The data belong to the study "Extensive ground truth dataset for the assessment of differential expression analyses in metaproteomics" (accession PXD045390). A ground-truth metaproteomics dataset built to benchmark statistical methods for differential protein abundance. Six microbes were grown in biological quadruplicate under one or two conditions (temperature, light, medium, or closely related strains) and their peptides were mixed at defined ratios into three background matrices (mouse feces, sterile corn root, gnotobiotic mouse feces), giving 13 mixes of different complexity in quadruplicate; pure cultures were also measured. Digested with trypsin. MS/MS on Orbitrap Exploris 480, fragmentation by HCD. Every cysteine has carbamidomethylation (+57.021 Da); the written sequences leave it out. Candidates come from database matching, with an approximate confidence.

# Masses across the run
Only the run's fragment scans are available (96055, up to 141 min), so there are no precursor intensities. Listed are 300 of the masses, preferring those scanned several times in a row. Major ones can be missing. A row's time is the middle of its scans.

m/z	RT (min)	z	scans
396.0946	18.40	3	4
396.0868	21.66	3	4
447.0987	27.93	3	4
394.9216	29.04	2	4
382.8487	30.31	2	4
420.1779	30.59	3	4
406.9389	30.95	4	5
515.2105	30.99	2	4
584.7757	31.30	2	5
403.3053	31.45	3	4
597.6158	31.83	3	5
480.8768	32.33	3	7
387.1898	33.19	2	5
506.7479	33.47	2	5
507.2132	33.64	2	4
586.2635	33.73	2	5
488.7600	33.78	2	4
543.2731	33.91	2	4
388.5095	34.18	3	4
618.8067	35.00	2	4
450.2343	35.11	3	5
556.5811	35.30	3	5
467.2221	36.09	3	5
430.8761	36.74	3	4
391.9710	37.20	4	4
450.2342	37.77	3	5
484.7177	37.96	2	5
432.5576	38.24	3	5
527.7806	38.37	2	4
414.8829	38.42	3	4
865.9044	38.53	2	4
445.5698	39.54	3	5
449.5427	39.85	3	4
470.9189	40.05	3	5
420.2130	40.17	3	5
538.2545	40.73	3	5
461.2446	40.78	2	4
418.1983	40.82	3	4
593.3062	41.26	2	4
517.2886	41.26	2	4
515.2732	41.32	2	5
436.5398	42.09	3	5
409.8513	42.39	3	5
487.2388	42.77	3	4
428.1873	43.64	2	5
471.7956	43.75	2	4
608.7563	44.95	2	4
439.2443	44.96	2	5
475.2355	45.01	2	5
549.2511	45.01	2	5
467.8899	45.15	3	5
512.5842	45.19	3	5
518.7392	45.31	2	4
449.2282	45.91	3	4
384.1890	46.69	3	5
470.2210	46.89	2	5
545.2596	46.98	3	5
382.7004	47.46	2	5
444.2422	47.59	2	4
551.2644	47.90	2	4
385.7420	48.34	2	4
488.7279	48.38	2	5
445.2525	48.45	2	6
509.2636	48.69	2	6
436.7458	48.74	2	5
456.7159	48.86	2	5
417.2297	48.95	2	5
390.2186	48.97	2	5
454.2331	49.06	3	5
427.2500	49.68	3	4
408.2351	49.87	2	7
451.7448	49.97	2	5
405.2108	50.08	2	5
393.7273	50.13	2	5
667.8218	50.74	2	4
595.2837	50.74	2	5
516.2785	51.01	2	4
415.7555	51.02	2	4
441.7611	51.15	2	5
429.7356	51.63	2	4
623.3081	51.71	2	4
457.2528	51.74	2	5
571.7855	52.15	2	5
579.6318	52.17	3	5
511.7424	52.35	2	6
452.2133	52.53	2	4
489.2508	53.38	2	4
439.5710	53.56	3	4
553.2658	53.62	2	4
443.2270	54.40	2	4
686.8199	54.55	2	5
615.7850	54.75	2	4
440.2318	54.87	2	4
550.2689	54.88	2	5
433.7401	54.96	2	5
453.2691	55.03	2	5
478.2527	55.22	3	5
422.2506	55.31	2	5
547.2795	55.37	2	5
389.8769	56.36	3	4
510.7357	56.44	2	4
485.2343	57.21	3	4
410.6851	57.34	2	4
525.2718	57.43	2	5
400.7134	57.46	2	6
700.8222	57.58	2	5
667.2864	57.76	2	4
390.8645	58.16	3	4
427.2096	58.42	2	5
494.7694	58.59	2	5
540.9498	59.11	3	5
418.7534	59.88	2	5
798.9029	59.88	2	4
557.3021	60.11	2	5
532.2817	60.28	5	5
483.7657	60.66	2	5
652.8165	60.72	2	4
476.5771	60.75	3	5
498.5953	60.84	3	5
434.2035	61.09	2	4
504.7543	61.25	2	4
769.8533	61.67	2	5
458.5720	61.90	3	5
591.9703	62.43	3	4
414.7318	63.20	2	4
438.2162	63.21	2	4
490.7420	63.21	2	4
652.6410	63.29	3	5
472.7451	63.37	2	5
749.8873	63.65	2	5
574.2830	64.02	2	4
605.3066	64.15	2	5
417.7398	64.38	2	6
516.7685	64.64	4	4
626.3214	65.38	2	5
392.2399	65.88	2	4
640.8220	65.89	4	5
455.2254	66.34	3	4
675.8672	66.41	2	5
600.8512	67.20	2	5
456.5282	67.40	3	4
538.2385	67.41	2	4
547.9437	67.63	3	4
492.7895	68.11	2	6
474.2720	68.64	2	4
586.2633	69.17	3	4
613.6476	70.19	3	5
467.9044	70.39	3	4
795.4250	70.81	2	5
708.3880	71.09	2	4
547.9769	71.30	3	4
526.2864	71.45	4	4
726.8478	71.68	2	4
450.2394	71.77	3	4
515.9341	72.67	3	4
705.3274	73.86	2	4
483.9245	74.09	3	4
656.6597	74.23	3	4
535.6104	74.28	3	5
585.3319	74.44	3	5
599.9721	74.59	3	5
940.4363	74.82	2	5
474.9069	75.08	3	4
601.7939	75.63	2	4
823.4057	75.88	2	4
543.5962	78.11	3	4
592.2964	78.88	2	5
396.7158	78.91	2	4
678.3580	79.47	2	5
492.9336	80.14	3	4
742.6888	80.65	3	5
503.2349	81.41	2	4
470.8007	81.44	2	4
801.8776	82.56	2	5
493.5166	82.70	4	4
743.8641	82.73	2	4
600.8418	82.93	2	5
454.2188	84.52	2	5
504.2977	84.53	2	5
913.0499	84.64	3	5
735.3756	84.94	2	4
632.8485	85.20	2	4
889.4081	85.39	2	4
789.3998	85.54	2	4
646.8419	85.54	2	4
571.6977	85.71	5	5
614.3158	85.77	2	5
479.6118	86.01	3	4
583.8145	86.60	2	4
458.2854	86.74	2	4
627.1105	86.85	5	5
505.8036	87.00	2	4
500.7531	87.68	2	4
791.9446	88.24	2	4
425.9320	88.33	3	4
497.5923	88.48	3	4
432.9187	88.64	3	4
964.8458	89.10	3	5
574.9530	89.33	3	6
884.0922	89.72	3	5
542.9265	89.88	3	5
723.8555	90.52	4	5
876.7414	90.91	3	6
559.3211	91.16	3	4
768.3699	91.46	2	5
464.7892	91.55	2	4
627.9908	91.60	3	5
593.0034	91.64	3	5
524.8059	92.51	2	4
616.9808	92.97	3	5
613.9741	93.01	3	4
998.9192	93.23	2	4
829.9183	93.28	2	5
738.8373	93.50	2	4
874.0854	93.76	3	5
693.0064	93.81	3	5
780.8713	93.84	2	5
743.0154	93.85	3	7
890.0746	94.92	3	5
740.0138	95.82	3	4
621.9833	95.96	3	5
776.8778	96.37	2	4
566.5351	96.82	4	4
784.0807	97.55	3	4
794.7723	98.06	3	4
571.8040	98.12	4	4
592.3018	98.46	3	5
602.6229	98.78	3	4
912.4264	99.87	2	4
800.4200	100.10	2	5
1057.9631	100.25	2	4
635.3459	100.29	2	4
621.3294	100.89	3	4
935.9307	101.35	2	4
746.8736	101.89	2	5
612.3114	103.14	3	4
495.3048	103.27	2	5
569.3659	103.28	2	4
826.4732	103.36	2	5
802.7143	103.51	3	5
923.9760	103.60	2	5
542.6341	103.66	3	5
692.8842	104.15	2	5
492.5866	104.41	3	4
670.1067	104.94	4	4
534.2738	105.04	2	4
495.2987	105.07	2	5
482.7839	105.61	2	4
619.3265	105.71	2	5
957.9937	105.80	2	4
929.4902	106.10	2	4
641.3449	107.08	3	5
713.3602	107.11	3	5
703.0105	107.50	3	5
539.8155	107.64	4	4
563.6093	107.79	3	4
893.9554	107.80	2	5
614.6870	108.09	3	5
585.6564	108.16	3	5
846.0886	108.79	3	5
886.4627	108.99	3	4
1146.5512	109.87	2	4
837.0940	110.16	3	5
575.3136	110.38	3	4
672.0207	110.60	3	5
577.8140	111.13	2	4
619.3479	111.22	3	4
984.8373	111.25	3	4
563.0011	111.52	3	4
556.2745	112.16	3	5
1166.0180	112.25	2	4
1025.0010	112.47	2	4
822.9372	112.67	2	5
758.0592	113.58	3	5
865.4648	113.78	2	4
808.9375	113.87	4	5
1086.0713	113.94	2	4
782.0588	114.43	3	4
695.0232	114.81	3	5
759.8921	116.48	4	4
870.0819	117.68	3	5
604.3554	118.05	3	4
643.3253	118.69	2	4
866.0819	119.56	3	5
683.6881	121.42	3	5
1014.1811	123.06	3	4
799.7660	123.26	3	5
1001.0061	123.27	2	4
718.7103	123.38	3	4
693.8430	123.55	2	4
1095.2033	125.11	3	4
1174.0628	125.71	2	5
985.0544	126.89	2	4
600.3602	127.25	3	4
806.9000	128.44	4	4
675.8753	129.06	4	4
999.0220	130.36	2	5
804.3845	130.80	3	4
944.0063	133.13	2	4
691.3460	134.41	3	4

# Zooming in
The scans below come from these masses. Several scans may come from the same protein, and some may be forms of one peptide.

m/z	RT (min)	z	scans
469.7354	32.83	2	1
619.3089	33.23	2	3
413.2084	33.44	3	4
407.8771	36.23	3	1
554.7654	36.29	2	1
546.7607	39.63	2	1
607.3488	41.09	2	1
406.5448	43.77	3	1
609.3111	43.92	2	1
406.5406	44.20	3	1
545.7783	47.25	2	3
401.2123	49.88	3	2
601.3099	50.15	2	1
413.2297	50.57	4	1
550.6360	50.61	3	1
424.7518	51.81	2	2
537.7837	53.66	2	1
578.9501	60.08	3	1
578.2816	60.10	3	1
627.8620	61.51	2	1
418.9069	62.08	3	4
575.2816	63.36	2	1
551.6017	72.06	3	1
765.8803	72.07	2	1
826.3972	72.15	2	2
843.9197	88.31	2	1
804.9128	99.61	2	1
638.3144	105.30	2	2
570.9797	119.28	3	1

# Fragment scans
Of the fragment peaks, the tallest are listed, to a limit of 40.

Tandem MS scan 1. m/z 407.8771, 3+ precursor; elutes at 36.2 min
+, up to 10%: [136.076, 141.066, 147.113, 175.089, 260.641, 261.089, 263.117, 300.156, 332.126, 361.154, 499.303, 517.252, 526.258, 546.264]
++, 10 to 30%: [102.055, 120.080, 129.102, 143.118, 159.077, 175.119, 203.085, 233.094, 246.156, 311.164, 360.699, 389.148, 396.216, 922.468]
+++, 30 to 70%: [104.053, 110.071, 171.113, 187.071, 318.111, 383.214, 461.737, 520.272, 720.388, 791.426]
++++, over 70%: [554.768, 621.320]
What each peak is:
mz,ion
102.055,imm E
104.053,imm M
110.071,imm H
143.118,a2
159.077,int GE-CO
171.113,b2
175.089,int MA-CO
175.119,y1
187.071,int GE
203.085,int MA
233.094,int EM-CO
246.156,y2
260.641,y4²⁺
261.089,int EM
300.156,b3
311.164,y5²⁺
318.111,int GEM
332.126,int EMA
360.699,y6²⁺
383.214,y3
389.148,int GEMA
396.216,y7²⁺
461.737,y8²⁺
517.252,y9-H2O²⁺
520.272,y4
526.258,y9²⁺
554.768,y10²⁺
621.320,y5
720.388,y6
791.426,y7
922.468,y8
Best hit: IGEMAVTHHAR, 99%
Protein: Dodecaprenyl-phosphate galacturonate synthase (rgtE, Q1MJ95, Rhizobium johnstonii)

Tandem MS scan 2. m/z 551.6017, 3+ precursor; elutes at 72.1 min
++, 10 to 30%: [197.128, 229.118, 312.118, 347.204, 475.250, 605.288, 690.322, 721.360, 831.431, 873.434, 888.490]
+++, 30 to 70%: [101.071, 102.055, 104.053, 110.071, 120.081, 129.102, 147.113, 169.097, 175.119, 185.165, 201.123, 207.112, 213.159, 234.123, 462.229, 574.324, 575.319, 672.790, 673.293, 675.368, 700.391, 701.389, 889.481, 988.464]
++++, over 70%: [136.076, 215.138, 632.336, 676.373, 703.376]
What each peak is:
mz,ion
101.071,imm Q
104.053,imm M
120.081,imm F
175.119,y1
234.123,a2
347.204,y3
462.229,y4
575.319,y5
632.336,y6
673.293,b7-NH3
690.322,b7
703.376,y7
831.431,y8
Best hit: NFGQTAAMQAGIDTAR isolated at M+1, 99%
Protein: Dodecaprenyl-phosphate galacturonate synthase (rgtE, Q1MJ95, Rhizobium johnstonii)

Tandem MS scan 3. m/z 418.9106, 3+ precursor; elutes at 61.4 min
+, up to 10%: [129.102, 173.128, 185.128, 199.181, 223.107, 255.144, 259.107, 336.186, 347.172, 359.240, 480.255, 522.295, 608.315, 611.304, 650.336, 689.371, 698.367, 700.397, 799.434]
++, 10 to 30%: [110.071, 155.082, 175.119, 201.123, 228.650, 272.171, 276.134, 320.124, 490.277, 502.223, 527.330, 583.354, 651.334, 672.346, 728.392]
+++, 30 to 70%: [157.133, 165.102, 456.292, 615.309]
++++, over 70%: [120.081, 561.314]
What each peak is:
mz,ion
175.119,y1
228.650,y4²⁺
359.240,y3
456.292,y4
502.223,b4
527.330,y5
615.309,b5
700.397,a6
728.392,b6
799.434,b7
Best hit: SREELIAPALR, 99%
Protein: Glutathione hydrolase proenzyme (ggt1, Q1MBZ2, Rhizobium johnstonii)

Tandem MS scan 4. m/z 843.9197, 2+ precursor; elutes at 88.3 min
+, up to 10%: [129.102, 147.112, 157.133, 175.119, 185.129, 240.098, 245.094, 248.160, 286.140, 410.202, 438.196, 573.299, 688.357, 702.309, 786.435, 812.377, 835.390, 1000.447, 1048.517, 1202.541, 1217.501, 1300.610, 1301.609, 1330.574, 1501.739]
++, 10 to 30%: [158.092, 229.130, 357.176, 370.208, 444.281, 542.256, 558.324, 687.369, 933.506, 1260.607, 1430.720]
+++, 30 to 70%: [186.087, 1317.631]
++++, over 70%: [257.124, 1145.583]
What each peak is:
mz,ion
129.102,y1-H2O
147.112,y1
157.133,int AL-CO
158.092,a2
185.129,int AL
186.087,b2
229.130,a3
240.098,b3-NH3
248.160,y2
257.124,b3
286.140,int LGD
357.176,int ALGD
370.208,b4
410.202,b5-NH3
444.281,y4
542.256,b6
558.324,y5
573.299,y10²⁺
687.369,y6
702.309,int PDFVEN
786.435,y7
933.506,y8
1145.583,y10
1260.607,y11
1300.610,y12-NH3
1301.609,y12-NH3 isotope
1317.631,y12
1430.720,y13
1501.739,y14
Best hit: NAALGDPDFVENPVTK, 99%
Protein: Glutathione hydrolase proenzyme (ggt1, Q1MBZ2, Rhizobium johnstonii)

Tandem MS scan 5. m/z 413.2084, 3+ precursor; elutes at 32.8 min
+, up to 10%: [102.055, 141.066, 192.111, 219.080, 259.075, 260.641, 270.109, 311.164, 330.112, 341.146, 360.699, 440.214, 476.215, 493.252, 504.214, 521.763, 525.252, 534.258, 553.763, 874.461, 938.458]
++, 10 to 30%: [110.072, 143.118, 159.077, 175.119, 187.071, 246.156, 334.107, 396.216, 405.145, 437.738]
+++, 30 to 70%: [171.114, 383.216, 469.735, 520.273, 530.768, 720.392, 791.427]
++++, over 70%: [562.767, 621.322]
Against scan 1, this peptide measures about 15.99 Da heavier. Recurring here: that scan's y4, y4²⁺, y5, y5²⁺, y6, y6²⁺, y7 and y7²⁺. Shifted by that mass, divided by the ion's charge: scan 1's y8 to 938.458, y8²⁺ to 469.735, y9²⁺ to 534.258, y10²⁺ to 562.767.
What each peak is:
mz,ion
102.055,imm E
110.072,imm H
143.118,a2
159.077,int GE-CO
171.114,b2
175.119,y1
187.071,int GE
192.111,y3²⁺
219.080,int M(+15.99)A
246.156,y2
260.641,y4²⁺
311.164,y5²⁺
334.107,int GEM(+15.99)
360.699,y6²⁺
383.216,y3
396.216,y7²⁺
405.145,int GEM(+15.99)A
437.738,y8-CH4SO²⁺
469.735,y8²⁺
520.273,y4
525.252,y9-H2O²⁺
530.768,y10-CH4SO²⁺
534.258,y9²⁺
553.763,y10-H2O²⁺
562.767,y10²⁺
621.322,y5
720.392,y6
791.427,y7
874.461,y8-CH4SO
938.458,y8
Best hit: IGEM(+15.99)AVTHHAR, 99%
Protein: Dodecaprenyl-phosphate galacturonate synthase (rgtE, Q1MJ95, Rhizobium johnstonii)

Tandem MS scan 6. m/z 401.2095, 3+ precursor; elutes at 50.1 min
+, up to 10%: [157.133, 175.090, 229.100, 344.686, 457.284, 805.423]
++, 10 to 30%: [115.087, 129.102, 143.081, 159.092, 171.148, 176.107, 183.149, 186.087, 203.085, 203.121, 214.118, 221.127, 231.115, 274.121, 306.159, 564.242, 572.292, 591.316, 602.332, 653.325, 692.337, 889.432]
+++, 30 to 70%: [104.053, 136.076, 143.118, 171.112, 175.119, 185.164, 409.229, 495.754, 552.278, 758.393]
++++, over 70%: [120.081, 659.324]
What each peak is:
mz,ion
104.053,imm M
115.087,int AA-CO
136.076,imm Y
143.081,int AA
143.118,a2
171.112,b2
175.090,int AM-CO
175.119,y1
203.085,int AM
203.121,int MV-CO
214.118,int AAA
231.115,int MV
274.121,int AAM
409.229,y3
572.292,y4
659.324,y5
758.393,y6
889.432,y7
Best hit: VAAAMVSYPHR, 99%
Protein: Dodecaprenyl-phosphate galacturonate synthase (rgtE, Q1MJ95, Rhizobium johnstonii)

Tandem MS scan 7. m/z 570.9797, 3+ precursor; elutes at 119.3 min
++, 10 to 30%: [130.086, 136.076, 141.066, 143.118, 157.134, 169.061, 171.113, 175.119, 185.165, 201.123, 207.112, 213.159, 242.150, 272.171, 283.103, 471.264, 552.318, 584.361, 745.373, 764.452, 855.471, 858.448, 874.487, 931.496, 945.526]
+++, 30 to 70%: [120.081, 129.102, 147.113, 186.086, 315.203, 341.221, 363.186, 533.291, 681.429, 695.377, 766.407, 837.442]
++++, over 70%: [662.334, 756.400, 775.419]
What each peak is:
mz,ion
129.102,y1-H2O
130.086,y1-NH3
147.113,y1
242.150,b2
363.186,y3
533.291,y5
662.334,y6
695.377,b6
766.407,b7
775.419,y7
837.442,b8
874.487,y8
945.526,y9
Best hit: LQQPDLAAVLEGISEK, 99%
Protein: Glutathione hydrolase proenzyme (ggt1, Q1MBZ2, Rhizobium johnstonii)
Further peaks fit a co-eluting peptide: YAGWPGILVGDIAQPR, 3+, precursor 571.64. Ions: y1 175.119, y2 272.171, y4 471.264, y7 756.400, y8 855.471, b8 858.448

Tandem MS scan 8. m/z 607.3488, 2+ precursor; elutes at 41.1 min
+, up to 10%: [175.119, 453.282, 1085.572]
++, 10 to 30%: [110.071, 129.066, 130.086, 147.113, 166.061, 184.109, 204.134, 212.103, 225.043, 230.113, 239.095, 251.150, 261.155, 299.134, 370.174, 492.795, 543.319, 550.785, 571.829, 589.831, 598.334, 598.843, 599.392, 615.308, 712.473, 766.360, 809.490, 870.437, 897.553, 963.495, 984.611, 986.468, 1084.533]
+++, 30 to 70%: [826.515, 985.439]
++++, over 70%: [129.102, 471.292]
What each peak is:
mz,ion
129.066,b2
129.102,y1-H2O
130.086,y1-NH3
147.113,y1
204.134,y2
212.103,b3-H2O
230.113,b3
261.155,y3
299.134,b4-H2O
370.174,b5-H2O
453.282,int NLKP
471.292,y5
492.795,y10²⁺
543.319,y11²⁺
571.829,y12²⁺
599.392,y6
615.308,b7
712.473,y7
809.490,y8-NH3
826.515,y8
897.553,y9
Best hit: AGTSANLKPLGGK, 99%
Protein: Glutathione hydrolase proenzyme (ggt1, Q1MBZ2, Rhizobium johnstonii)

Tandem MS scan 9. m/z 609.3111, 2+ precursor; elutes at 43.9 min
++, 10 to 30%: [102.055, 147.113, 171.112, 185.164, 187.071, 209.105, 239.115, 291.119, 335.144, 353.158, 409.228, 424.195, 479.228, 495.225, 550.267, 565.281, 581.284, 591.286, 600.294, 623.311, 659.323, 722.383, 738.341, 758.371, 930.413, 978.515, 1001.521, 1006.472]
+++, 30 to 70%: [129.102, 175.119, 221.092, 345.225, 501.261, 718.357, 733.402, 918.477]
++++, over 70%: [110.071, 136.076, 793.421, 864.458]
What each peak is:
mz,ion
110.071,imm H
136.076,imm Y
171.112,int AV
175.119,y1
209.105,int HA
239.115,b5-H2O²⁺
335.144,b3-H2O
345.225,y3
353.158,b3
424.195,b4
495.225,b5
501.261,y9²⁺
600.294,p-NH3²⁺
623.311,y5
722.383,y6
793.421,y7
864.458,y8
1001.521,y9
Best hit: NTHAAVYDGLR isolated at M+1, 90%

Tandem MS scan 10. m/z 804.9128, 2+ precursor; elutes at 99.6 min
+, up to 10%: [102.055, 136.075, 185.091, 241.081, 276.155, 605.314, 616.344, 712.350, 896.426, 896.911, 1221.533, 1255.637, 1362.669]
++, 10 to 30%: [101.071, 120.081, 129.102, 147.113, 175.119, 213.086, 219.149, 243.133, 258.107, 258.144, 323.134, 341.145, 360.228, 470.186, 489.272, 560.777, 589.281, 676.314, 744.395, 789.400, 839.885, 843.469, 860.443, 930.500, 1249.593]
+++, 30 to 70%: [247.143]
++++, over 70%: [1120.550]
What each peak is:
mz,ion
102.055,imm E
120.081,imm F
129.102,y1-H2O
136.075,imm Y
147.113,y1
185.091,int SP
213.086,int PD
219.149,a2
243.133,int LE
247.143,b2
258.144,y2-H2O
276.155,y2
360.228,b3
489.272,b4
560.777,y10²⁺
589.281,y5
676.314,y6
789.400,y7
860.443,y8
1120.550,y10
1249.593,y11
1362.669,y12
Best hit: VFLEPYALSPDTEK, 80%; VFLEPYAISPDTEK, 15%
I/L variants: identical fragment masses.
Protein: Glutathione hydrolase proenzyme (ggt1, Q1MBZ2, Rhizobium johnstonii)

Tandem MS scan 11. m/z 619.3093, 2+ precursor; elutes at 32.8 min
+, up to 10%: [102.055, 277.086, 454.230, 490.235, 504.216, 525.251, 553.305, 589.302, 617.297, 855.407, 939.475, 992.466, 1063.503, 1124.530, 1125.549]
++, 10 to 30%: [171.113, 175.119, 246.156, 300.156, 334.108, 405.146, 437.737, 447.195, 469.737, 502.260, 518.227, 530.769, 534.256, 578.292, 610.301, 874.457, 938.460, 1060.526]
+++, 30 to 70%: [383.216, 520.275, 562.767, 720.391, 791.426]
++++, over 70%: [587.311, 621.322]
Same neutral mass as scan 5, in a different charge state and at about the same time. Shared peaks include that scan's y4, y5, y6, y7, y8, y8²⁺, y9²⁺ and y10²⁺.
What each peak is:
mz,ion
102.055,imm E
171.113,b2
175.119,y1
246.156,y2
277.086,int EM(+15.99)
300.156,b3
334.108,int GEM(+15.99)
383.216,y3
405.146,int GEM(+15.99)A
437.737,y8-CH4SO²⁺
447.195,b4
454.230,b5-CH4SO
469.737,y8²⁺
490.235,a5
502.260,y9-CH4SO²⁺
518.227,b5
520.275,y4
525.251,y9-H2O²⁺
530.769,y10-CH4SO²⁺
534.256,y9²⁺
562.767,y10²⁺
587.311,p-CH4SO²⁺
589.302,a6
610.301,p-H2O²⁺
617.297,b6
621.322,y5
720.391,y6
791.426,y7
855.407,b8
938.460,y8
992.466,b9
1060.526,y10-CH4SO
1063.503,b10
1124.530,y10
Best hit: IGEM(+15.99)AVTHHAR, 99%
Protein: Dodecaprenyl-phosphate galacturonate synthase (rgtE, Q1MJ95, Rhizobium johnstonii)

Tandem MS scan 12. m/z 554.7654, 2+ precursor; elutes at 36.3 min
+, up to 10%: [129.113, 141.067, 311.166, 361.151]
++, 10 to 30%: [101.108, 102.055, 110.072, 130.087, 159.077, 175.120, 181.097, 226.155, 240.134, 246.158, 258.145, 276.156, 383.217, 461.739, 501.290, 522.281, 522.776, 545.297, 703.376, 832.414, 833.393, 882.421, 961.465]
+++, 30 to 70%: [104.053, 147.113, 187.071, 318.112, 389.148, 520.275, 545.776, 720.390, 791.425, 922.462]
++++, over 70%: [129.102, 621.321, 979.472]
Relative to scan 1, the neutral mass is about 113.09 Da lighter. Shared peaks include scan 1's y3, y4, y5, y5²⁺, y6, y7, y8 and y8²⁺.
What each peak is:
mz,ion
102.055,imm E
104.053,imm M
110.072,imm H
129.113,imm R
159.077,a2
175.120,y1
187.071,b2
246.158,y2
311.166,y5²⁺
318.112,b3
361.151,a4
383.217,y3
389.148,b4
461.739,y8²⁺
520.275,y4
621.321,y5
720.390,y6
791.425,y7
922.462,y8
Best hit: GEMAVTHHAR, 99%
Protein: Dodecaprenyl-phosphate galacturonate synthase (rgtE, Q1MJ95, Rhizobium johnstonii)

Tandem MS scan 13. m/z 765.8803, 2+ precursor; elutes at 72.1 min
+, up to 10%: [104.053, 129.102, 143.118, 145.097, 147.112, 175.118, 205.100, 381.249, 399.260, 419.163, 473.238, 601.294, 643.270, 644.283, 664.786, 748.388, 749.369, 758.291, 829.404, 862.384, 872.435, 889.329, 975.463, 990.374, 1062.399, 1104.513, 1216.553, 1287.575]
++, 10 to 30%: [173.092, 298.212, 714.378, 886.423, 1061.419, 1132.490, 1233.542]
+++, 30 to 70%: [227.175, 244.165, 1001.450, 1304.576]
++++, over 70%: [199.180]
What each peak is:
mz,ion
104.053,imm M
129.102,y1-H2O
145.097,int AT-CO
147.112,y1
173.092,int AT
199.180,a2
227.175,b2
244.165,y2
298.212,b3
381.249,b4-H2O
399.260,b4
473.238,y4
601.294,y5
644.283,y12-NH3²⁺
714.378,y6
829.404,y7
886.423,y8
1001.450,y9
1132.490,y10
1233.542,y11
1287.575,b12
1304.576,y12
Best hit: LIATMDGDLQNDPK, 99%
Protein: Dodecaprenyl-phosphate galacturonate synthase (rgtE, Q1MJ95, Rhizobium johnstonii)

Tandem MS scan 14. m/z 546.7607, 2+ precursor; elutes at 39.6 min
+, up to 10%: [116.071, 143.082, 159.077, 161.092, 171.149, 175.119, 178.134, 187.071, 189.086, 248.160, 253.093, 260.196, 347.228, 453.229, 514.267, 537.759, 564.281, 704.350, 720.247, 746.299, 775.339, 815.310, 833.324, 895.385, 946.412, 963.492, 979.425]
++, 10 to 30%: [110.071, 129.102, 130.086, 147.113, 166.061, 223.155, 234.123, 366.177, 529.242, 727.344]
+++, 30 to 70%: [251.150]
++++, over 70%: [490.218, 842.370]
What each peak is:
mz,ion
110.071,imm H
129.102,y1-H2O
130.086,y1-NH3
147.113,y1
223.155,a2
251.150,b2
253.093,int HD
260.196,y2
347.228,y3
366.177,b3
490.218,y8²⁺
529.242,b4
537.759,p-H2O²⁺
564.281,y5
727.344,y6
746.299,b6
815.310,b7-H2O
833.324,b7
842.370,y7
946.412,b8
979.425,y8
Best hit: LHDYGCSLK, 99%
Protein: Dodecaprenyl-phosphate galacturonate synthase (rgtE, Q1MJ95, Rhizobium johnstonii)

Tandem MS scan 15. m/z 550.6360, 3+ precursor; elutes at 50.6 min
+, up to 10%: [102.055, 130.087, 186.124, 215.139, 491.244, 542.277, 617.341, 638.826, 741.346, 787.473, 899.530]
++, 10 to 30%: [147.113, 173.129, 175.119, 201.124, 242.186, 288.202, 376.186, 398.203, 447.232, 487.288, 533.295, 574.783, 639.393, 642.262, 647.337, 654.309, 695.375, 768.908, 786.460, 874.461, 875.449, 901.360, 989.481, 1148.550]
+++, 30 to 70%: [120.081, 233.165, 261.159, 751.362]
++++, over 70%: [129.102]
What each peak is:
mz,ion
102.055,imm E
120.081,imm F
129.102,y1-H2O
130.087,y1-NH3
147.113,y1
186.124,int GK
233.165,a2
242.186,int LK
261.159,b2
376.186,y7²⁺
398.203,int KPDG
491.244,y5
574.783,y11²⁺
638.826,y12²⁺
654.309,y6
695.375,y13²⁺
751.362,y7
768.908,y14²⁺
899.530,b8
1148.550,y11
Best hit: IFLKPDGKPYASGEK, 99%
Protein: Glutathione hydrolase proenzyme (ggt1, Q1MBZ2, Rhizobium johnstonii)

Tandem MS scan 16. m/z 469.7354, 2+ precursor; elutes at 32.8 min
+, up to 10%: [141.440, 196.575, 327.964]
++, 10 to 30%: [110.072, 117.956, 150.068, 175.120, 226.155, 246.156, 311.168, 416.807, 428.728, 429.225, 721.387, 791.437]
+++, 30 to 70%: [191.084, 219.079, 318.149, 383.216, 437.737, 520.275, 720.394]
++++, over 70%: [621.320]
Against scan 5, this peptide measures about 299.15 Da lighter. Recurring here: that scan's y1, y2, y3, y4, y5, y5²⁺, y6 and y7.
What each peak is:
mz,ion
110.072,imm H
175.120,y1
191.084,a2
219.079,b2
246.156,y2
311.168,y5²⁺
318.149,b3
383.216,y3
437.737,p-CH4SO²⁺
520.275,y4
621.320,y5
720.394,y6
791.437,y7
Best hit: M(+15.99)AVTHHAR, 99%
Protein: Dodecaprenyl-phosphate galacturonate synthase (rgtE, Q1MJ95, Rhizobium johnstonii)

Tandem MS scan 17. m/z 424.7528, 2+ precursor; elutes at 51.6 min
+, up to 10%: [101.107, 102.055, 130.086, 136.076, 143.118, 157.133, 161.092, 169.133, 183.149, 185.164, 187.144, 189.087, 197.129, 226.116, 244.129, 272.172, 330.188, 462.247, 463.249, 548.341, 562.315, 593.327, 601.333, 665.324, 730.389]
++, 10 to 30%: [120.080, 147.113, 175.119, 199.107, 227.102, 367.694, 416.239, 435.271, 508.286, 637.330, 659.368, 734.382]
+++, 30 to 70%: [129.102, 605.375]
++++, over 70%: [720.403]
What each peak is:
mz,ion
101.107,a1
120.080,imm F
175.119,y1
199.107,b4-NH3²⁺
226.116,b2-H2O
227.102,b2-NH3
244.129,b2
416.239,p-NH3²⁺
435.271,y3
605.375,y5
720.403,y6
Best hit: KDGLFLR, 95%
Protein: Dodecaprenyl-phosphate galacturonate synthase (rgtE, Q1MJ95, Rhizobium johnstonii)

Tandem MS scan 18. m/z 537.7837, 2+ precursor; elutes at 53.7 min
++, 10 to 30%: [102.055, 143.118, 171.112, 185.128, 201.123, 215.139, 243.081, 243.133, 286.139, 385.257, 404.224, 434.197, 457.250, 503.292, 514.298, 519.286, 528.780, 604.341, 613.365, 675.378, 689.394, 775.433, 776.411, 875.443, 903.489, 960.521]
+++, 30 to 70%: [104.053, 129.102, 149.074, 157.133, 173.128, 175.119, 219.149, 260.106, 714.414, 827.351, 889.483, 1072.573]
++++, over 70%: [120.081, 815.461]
What each peak is:
mz,ion
102.055,imm E
104.053,imm M
175.119,y1
243.081,b2-NH3
260.106,b2
385.257,y3
514.298,y4
528.780,p-H2O²⁺
613.365,y5
714.414,y6
815.461,y7
Best hit: MQTTVEPIR, 99%
Protein: Dodecaprenyl-phosphate galacturonate synthase (rgtE, Q1MJ95, Rhizobium johnstonii)
Further peaks fit a co-eluting peptide: IEVAKPASAAATVTQR, 3+, precursor 538.30. Ions: b2 243.133, y3 404.224, y4 503.292, y5 604.341, y6 675.378, y11 1072.573

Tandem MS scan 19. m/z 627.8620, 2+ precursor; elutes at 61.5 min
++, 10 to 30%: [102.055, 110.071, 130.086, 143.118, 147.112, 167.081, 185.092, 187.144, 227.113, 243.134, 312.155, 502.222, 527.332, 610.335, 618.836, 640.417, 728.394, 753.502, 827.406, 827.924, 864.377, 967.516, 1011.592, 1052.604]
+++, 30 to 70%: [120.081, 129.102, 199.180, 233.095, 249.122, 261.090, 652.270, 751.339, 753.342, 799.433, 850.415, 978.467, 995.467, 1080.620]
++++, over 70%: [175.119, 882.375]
The same neutral mass as scan 3, at another charge and at about the same time. Shared peaks include that scan's b4, b6, b7, y1 and y5.
What each peak is:
mz,ion
102.055,imm E
175.119,y1
227.113,b2-NH3
502.222,b4
527.332,y5
640.417,y6
728.394,b6
753.502,y7
799.433,b7
967.516,b9
1011.592,y9
1080.620,b10
Best hit: SREELIAPALR, 99%
Protein: Glutathione hydrolase proenzyme (ggt1, Q1MBZ2, Rhizobium johnstonii)
Further peaks fit a co-eluting peptide: EFGAVVSCETR, 2+, precursor 627.79. Ions: y5 652.270, y6 751.339, y7 850.415, y9 978.467

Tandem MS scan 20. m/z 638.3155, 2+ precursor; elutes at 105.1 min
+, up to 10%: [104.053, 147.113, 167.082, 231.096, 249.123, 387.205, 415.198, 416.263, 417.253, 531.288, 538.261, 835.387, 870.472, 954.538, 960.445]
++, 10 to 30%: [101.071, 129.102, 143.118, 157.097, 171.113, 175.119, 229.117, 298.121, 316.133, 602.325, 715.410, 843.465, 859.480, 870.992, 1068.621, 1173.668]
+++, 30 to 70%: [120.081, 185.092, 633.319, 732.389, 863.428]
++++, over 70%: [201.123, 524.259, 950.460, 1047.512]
What each peak is:
mz,ion
104.053,imm M
157.097,int PS-CO
167.082,int PS-H2O
175.119,y1
185.092,int PS
201.123,a2
229.117,b2
298.121,int PSM-H2O
316.133,int PSM
415.198,int PSMV
524.259,y9²⁺
633.319,y5
732.389,y6
863.428,y7
950.460,y8
1047.512,y9
Best hit: DIPSMVSELER, 99%
Protein: Dodecaprenyl-phosphate galacturonate synthase (rgtE, Q1MJ95, Rhizobium johnstonii)
Further peaks fit a co-eluting peptide: AVSANRLELLQIADAVAR, 3+, precursor 637.36. Ions: b2 171.113, y4 416.263, y5 531.288, y6 602.325, y7 715.410, y8 843.465, b9 954.538

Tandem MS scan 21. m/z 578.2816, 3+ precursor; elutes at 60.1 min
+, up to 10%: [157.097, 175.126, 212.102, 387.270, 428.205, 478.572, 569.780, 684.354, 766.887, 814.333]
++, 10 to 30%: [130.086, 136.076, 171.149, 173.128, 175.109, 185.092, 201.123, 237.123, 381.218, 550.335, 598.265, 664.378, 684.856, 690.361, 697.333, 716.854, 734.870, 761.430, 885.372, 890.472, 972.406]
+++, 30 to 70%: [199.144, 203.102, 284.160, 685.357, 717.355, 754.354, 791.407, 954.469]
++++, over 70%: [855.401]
What each peak is:
mz,ion
136.076,imm Y
237.123,a2
381.218,y6²⁺
387.270,y3
550.335,y4
598.265,int YYRD
664.378,y5
734.870,y12²⁺
761.430,y6
814.333,b6
885.372,b7
972.406,b8
Best hit: TYYRDDASPNYIVR, 99%
Protein: Dodecaprenyl-phosphate galacturonate synthase (rgtE, Q1MJ95, Rhizobium johnstonii)

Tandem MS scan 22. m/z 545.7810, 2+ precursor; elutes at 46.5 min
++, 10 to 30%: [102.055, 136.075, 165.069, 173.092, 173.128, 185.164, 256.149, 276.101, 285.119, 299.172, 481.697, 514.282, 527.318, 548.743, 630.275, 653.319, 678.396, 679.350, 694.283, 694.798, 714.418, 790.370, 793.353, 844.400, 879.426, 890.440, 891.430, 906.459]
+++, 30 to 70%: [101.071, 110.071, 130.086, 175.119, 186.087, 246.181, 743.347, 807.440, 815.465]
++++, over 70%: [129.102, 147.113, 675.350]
Against scan 18, this peptide measures about 15.99 Da heavier. Shared peaks include scan 18's y1, y6 and y7. Moved by the same mass: scan 18's b2 to 276.101.
What each peak is:
mz,ion
101.071,imm Q
102.055,imm E
175.119,y1
276.101,b2
714.418,y6
815.465,y7
Best hit: M(+15.99)QTTVEPIR, 90%
Protein: Dodecaprenyl-phosphate galacturonate synthase (rgtE, Q1MJ95, Rhizobium johnstonii)
Further peaks fit a co-eluting peptide: M(+15.99)RPNIDTHDYEVK, 3+, precursor 545.26. Ions: y1 147.113, y2 246.181, y5 653.319, b6 743.347, y6 790.370, b7 844.400

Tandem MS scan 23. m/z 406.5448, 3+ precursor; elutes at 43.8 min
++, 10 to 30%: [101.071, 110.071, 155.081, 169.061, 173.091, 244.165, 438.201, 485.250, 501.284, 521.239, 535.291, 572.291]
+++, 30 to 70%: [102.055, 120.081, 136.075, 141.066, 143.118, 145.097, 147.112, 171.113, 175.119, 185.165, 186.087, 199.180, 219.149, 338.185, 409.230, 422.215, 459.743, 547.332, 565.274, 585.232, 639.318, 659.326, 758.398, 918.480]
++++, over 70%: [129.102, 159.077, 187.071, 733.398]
Compared with scan 6, the neutral mass is about 16.01 Da heavier. Recurring here: scan 6's b2, y1, y3, y4, y5 and y6.
What each peak is:
mz,ion
110.071,imm H
136.075,imm Y
143.118,a2
171.113,b2
175.119,y1
409.230,y3
572.291,y4
659.326,y5
758.398,y6
Best hit: VAAAM(+15.99)VSYPHR, 90%
Protein: Dodecaprenyl-phosphate galacturonate synthase (rgtE, Q1MJ95, Rhizobium johnstonii)

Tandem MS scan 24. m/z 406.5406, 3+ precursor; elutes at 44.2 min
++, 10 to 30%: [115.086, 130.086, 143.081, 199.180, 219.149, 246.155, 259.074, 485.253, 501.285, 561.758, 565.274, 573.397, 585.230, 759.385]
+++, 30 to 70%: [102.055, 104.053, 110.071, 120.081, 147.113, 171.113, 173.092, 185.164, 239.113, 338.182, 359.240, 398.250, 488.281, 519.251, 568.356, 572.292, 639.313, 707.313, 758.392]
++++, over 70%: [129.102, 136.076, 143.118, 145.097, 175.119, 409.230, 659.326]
The same precursor as scan 23 and at about the same time. Recurring here: scan 23's b2, y1, y3, y4, y5 and y6.
What each peak is:
mz,ion
104.053,imm M
110.071,imm H
136.076,imm Y
143.118,a2
171.113,b2
175.119,y1
409.230,y3
572.292,y4
659.326,y5
758.392,y6
Best hit: VAAAM(+15.99)VSYPHR, 99%
Protein: Dodecaprenyl-phosphate galacturonate synthase (rgtE, Q1MJ95, Rhizobium johnstonii)

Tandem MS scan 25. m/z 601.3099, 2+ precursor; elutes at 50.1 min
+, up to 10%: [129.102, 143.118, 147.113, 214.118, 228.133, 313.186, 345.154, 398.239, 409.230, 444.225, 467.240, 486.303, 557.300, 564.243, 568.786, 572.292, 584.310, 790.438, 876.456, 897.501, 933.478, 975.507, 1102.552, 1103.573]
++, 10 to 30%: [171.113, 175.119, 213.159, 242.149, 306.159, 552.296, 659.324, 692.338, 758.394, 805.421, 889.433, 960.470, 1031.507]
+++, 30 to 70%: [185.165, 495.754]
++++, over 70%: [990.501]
Same neutral mass as scan 6, in a different charge state and at about the same time. Recurring here: scan 6's b2, y1, y3, y4, y5, y6 and y7.
What each peak is:
mz,ion
143.118,a2
171.113,b2
175.119,y1
214.118,int AAA
242.149,b3
313.186,b4
409.230,y3
444.225,b5
572.292,y4
659.324,y5
758.394,y6
889.433,y7
960.470,y8
1031.507,y9
1102.552,y10
Best hit: VAAAMVSYPHR, 99%
Protein: Dodecaprenyl-phosphate galacturonate synthase (rgtE, Q1MJ95, Rhizobium johnstonii)
Further peaks fit a co-eluting peptide: VIGGALKEEMR, 2+, precursor 601.83. Ions: b2 213.159, y2 306.159, b5 398.239, y4 564.243, y5 692.338, y6 805.421, y7 876.456, b9 897.501, y8 933.478, y9 990.501

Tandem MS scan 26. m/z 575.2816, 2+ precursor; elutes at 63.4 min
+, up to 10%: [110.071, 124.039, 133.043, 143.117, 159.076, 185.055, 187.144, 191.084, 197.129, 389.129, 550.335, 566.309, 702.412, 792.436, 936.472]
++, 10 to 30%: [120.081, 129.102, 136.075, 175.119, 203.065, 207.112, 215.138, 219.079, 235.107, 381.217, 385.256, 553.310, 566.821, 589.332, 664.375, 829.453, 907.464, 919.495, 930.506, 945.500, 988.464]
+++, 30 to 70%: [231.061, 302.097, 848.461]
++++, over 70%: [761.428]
Against scan 21, this peptide measures about 583.27 Da lighter. The peaks in common include that scan's y4, y5, y6 and y6²⁺. Moved by the same mass: scan 21's b6 to 231.061 (b2 here), b7 to 302.097 (b3 here), b8 to 389.129 (b4 here).
What each peak is:
mz,ion
136.075,imm Y
159.076,int AS
175.119,y1
203.065,a2
231.061,b2
302.097,b3
381.217,y6²⁺
389.129,b4
550.335,y4
664.375,y5
761.428,y6
848.461,y7
919.495,y8
Best hit: DDASPNYIVR, 99%
Protein: Dodecaprenyl-phosphate galacturonate synthase (rgtE, Q1MJ95, Rhizobium johnstonii)

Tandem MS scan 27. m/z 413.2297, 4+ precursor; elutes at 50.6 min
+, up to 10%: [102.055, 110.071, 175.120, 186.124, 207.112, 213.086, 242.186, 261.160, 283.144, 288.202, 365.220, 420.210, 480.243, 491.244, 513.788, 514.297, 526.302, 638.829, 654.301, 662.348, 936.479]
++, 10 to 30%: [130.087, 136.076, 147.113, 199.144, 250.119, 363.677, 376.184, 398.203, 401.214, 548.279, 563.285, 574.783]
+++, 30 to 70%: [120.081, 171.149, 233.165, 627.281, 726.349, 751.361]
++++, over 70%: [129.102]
Same neutral mass as scan 15, at another charge and at about the same time. Recurring here: that scan's b2, y1, y5, y6, y7, y7²⁺, y11²⁺ and y12²⁺.
What each peak is:
mz,ion
102.055,imm E
120.081,imm F
129.102,y1-H2O
130.087,y1-NH3
136.076,imm Y
147.113,y1
233.165,a2
261.160,b2
376.184,y7²⁺
398.203,int KPDG
420.210,y4
491.244,y5
574.783,y11²⁺
638.829,y12²⁺
654.301,y6
751.361,y7
936.479,y9
Best hit: IFLKPDGKPYASGEK, 99%
Protein: Glutathione hydrolase proenzyme (ggt1, Q1MBZ2, Rhizobium johnstonii)
Further peaks fit a co-eluting peptide: VVM(+15.99)DFAK, 2+, precursor 413.21. Ions: b2 199.144, y3 365.220, y4 480.243, y5 627.281, y6 726.349

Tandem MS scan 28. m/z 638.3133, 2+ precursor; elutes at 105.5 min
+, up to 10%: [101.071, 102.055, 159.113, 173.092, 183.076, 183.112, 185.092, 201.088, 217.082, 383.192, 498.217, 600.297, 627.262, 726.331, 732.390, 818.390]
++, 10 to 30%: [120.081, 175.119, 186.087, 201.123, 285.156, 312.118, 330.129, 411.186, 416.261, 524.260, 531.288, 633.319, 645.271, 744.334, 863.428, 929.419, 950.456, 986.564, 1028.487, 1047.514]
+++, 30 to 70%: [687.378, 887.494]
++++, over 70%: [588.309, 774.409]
The same precursor as scan 20 and at about the same time. The peaks in common include scan 20's y1, y5, y6, y7, y8, y9 and y9²⁺.
What each peak is:
mz,ion
102.055,imm E
175.119,y1
201.123,a2
524.260,y9²⁺
633.319,y5
732.390,y6
863.428,y7
950.456,y8
1047.514,y9
Best hit: DIPSMVSELER, 99%
Protein: Dodecaprenyl-phosphate galacturonate synthase (rgtE, Q1MJ95, Rhizobium johnstonii)
Further peaks fit a co-eluting peptide: EAEVSEVGQVLSVGDGIAR, 3+, precursor 639.00. Ions: b2 201.088, b3 330.129, y4 416.261, y5 531.288, y6 588.309, b6 645.271, y7 687.378, y8 774.409, y9 887.494, b9 929.419, y10 986.564, b10 1028.487

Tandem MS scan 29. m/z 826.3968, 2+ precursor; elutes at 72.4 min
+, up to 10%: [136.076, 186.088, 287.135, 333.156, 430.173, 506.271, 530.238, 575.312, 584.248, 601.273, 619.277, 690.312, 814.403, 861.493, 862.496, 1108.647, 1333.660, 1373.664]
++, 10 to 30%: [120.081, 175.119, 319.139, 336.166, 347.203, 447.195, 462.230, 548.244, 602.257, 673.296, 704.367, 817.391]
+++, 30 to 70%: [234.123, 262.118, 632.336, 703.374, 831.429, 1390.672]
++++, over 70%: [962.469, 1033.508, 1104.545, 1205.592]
What each peak is:
mz,ion
120.081,imm F
175.119,y1
186.088,int GQ
234.123,a2
262.118,b2
287.135,int GQT
319.139,b3
333.156,int FGQ
347.203,y3
430.173,b4-NH3
447.195,b4
462.230,y4
530.238,b5-H2O
548.244,b5
575.312,y5
601.273,b6-H2O
602.257,b6-NH3
619.277,b6
632.336,y6
673.296,b7-NH3
690.312,b7
703.374,y7
814.403,y8-NH3
817.391,p-H2O²⁺
831.429,y8
962.469,y9
1033.508,y10
1104.545,y11
1205.592,y12
1333.660,y13
1390.672,y14
Best hit: NFGQTAAMQAGIDTAR, 99%
Protein: Dodecaprenyl-phosphate galacturonate synthase (rgtE, Q1MJ95, Rhizobium johnstonii)

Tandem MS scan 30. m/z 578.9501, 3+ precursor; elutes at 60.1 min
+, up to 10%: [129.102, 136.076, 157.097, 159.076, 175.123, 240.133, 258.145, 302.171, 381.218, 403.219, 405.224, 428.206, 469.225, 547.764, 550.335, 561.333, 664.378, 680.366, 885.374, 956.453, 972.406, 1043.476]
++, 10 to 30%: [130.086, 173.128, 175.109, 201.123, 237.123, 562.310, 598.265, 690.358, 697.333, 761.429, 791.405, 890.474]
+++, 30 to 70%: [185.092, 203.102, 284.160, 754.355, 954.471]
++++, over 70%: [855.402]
What each peak is:
mz,ion
136.076,imm Y
237.123,a2
381.218,y6²⁺
550.335,y4
664.378,y5
761.429,y6
885.374,b7
972.406,b8
Best hit: TYYRDDASPNYIVR isolated at M+2, 85%
Protein: Dodecaprenyl-phosphate galacturonate synthase (rgtE, Q1MJ95, Rhizobium johnstonii)

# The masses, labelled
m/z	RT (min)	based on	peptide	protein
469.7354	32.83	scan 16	M(+15.99)AVTHHAR	rgtE
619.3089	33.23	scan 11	IGEM(+15.99)AVTHHAR	rgtE
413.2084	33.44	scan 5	IGEM(+15.99)AVTHHAR	rgtE
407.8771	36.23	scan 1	IGEMAVTHHAR	rgtE
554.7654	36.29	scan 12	GEMAVTHHAR	rgtE
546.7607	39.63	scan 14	LHDYGCSLK	rgtE
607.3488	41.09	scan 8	AGTSANLKPLGGK	ggt1
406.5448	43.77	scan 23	VAAAM(+15.99)VSYPHR	rgtE
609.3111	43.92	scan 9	NTHAAVYDGLR isolated at M+1	-
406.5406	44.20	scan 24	VAAAM(+15.99)VSYPHR	rgtE
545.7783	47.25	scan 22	M(+15.99)QTTVEPIR	rgtE
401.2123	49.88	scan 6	VAAAMVSYPHR	rgtE
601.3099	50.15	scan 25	VAAAMVSYPHR	rgtE
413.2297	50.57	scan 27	IFLKPDGKPYASGEK	ggt1
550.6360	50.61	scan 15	IFLKPDGKPYASGEK	ggt1
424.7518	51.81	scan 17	KDGLFLR	rgtE
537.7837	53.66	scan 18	MQTTVEPIR	rgtE
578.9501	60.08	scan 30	TYYRDDASPNYIVR isolated at M+2	rgtE
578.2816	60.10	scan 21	TYYRDDASPNYIVR	rgtE
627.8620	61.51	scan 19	SREELIAPALR	ggt1
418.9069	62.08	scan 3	SREELIAPALR	ggt1
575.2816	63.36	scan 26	DDASPNYIVR	rgtE
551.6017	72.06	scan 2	NFGQTAAMQAGIDTAR isolated at M+1	rgtE
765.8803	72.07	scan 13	LIATMDGDLQNDPK	rgtE
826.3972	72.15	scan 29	NFGQTAAMQAGIDTAR	rgtE
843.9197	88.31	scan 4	NAALGDPDFVENPVTK	ggt1
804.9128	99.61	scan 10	VFLEPYALSPDTEK (I or L uncertain)	ggt1
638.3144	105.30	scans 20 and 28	DIPSMVSELER	rgtE
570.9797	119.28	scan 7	LQQPDLAAVLEGISEK	ggt1

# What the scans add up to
- Scans 1, 2, 5, 6, 11, 12, 13, 14, 16, 17, 18, 20, 21, 22, 23, 24, 25, 26, 28, 29 and 30: 12 peptides of Dodecaprenyl-phosphate galacturonate synthase (rgtE, Q1MJ95, Rhizobium johnstonii). These scans cover residues 1-9, 40-50, 87-102, 105-129, 143-149, 168-176, 209-219 and 316-329 of its 338 residues.
- Scans 3, 4, 7, 8, 10, 15, 19 and 27: 6 peptides of Glutathione hydrolase proenzyme (ggt1, Q1MBZ2, Rhizobium johnstonii). These scans cover residues 151-161, 193-223, 324-339, 358-370 and 507-520 of its 578 residues.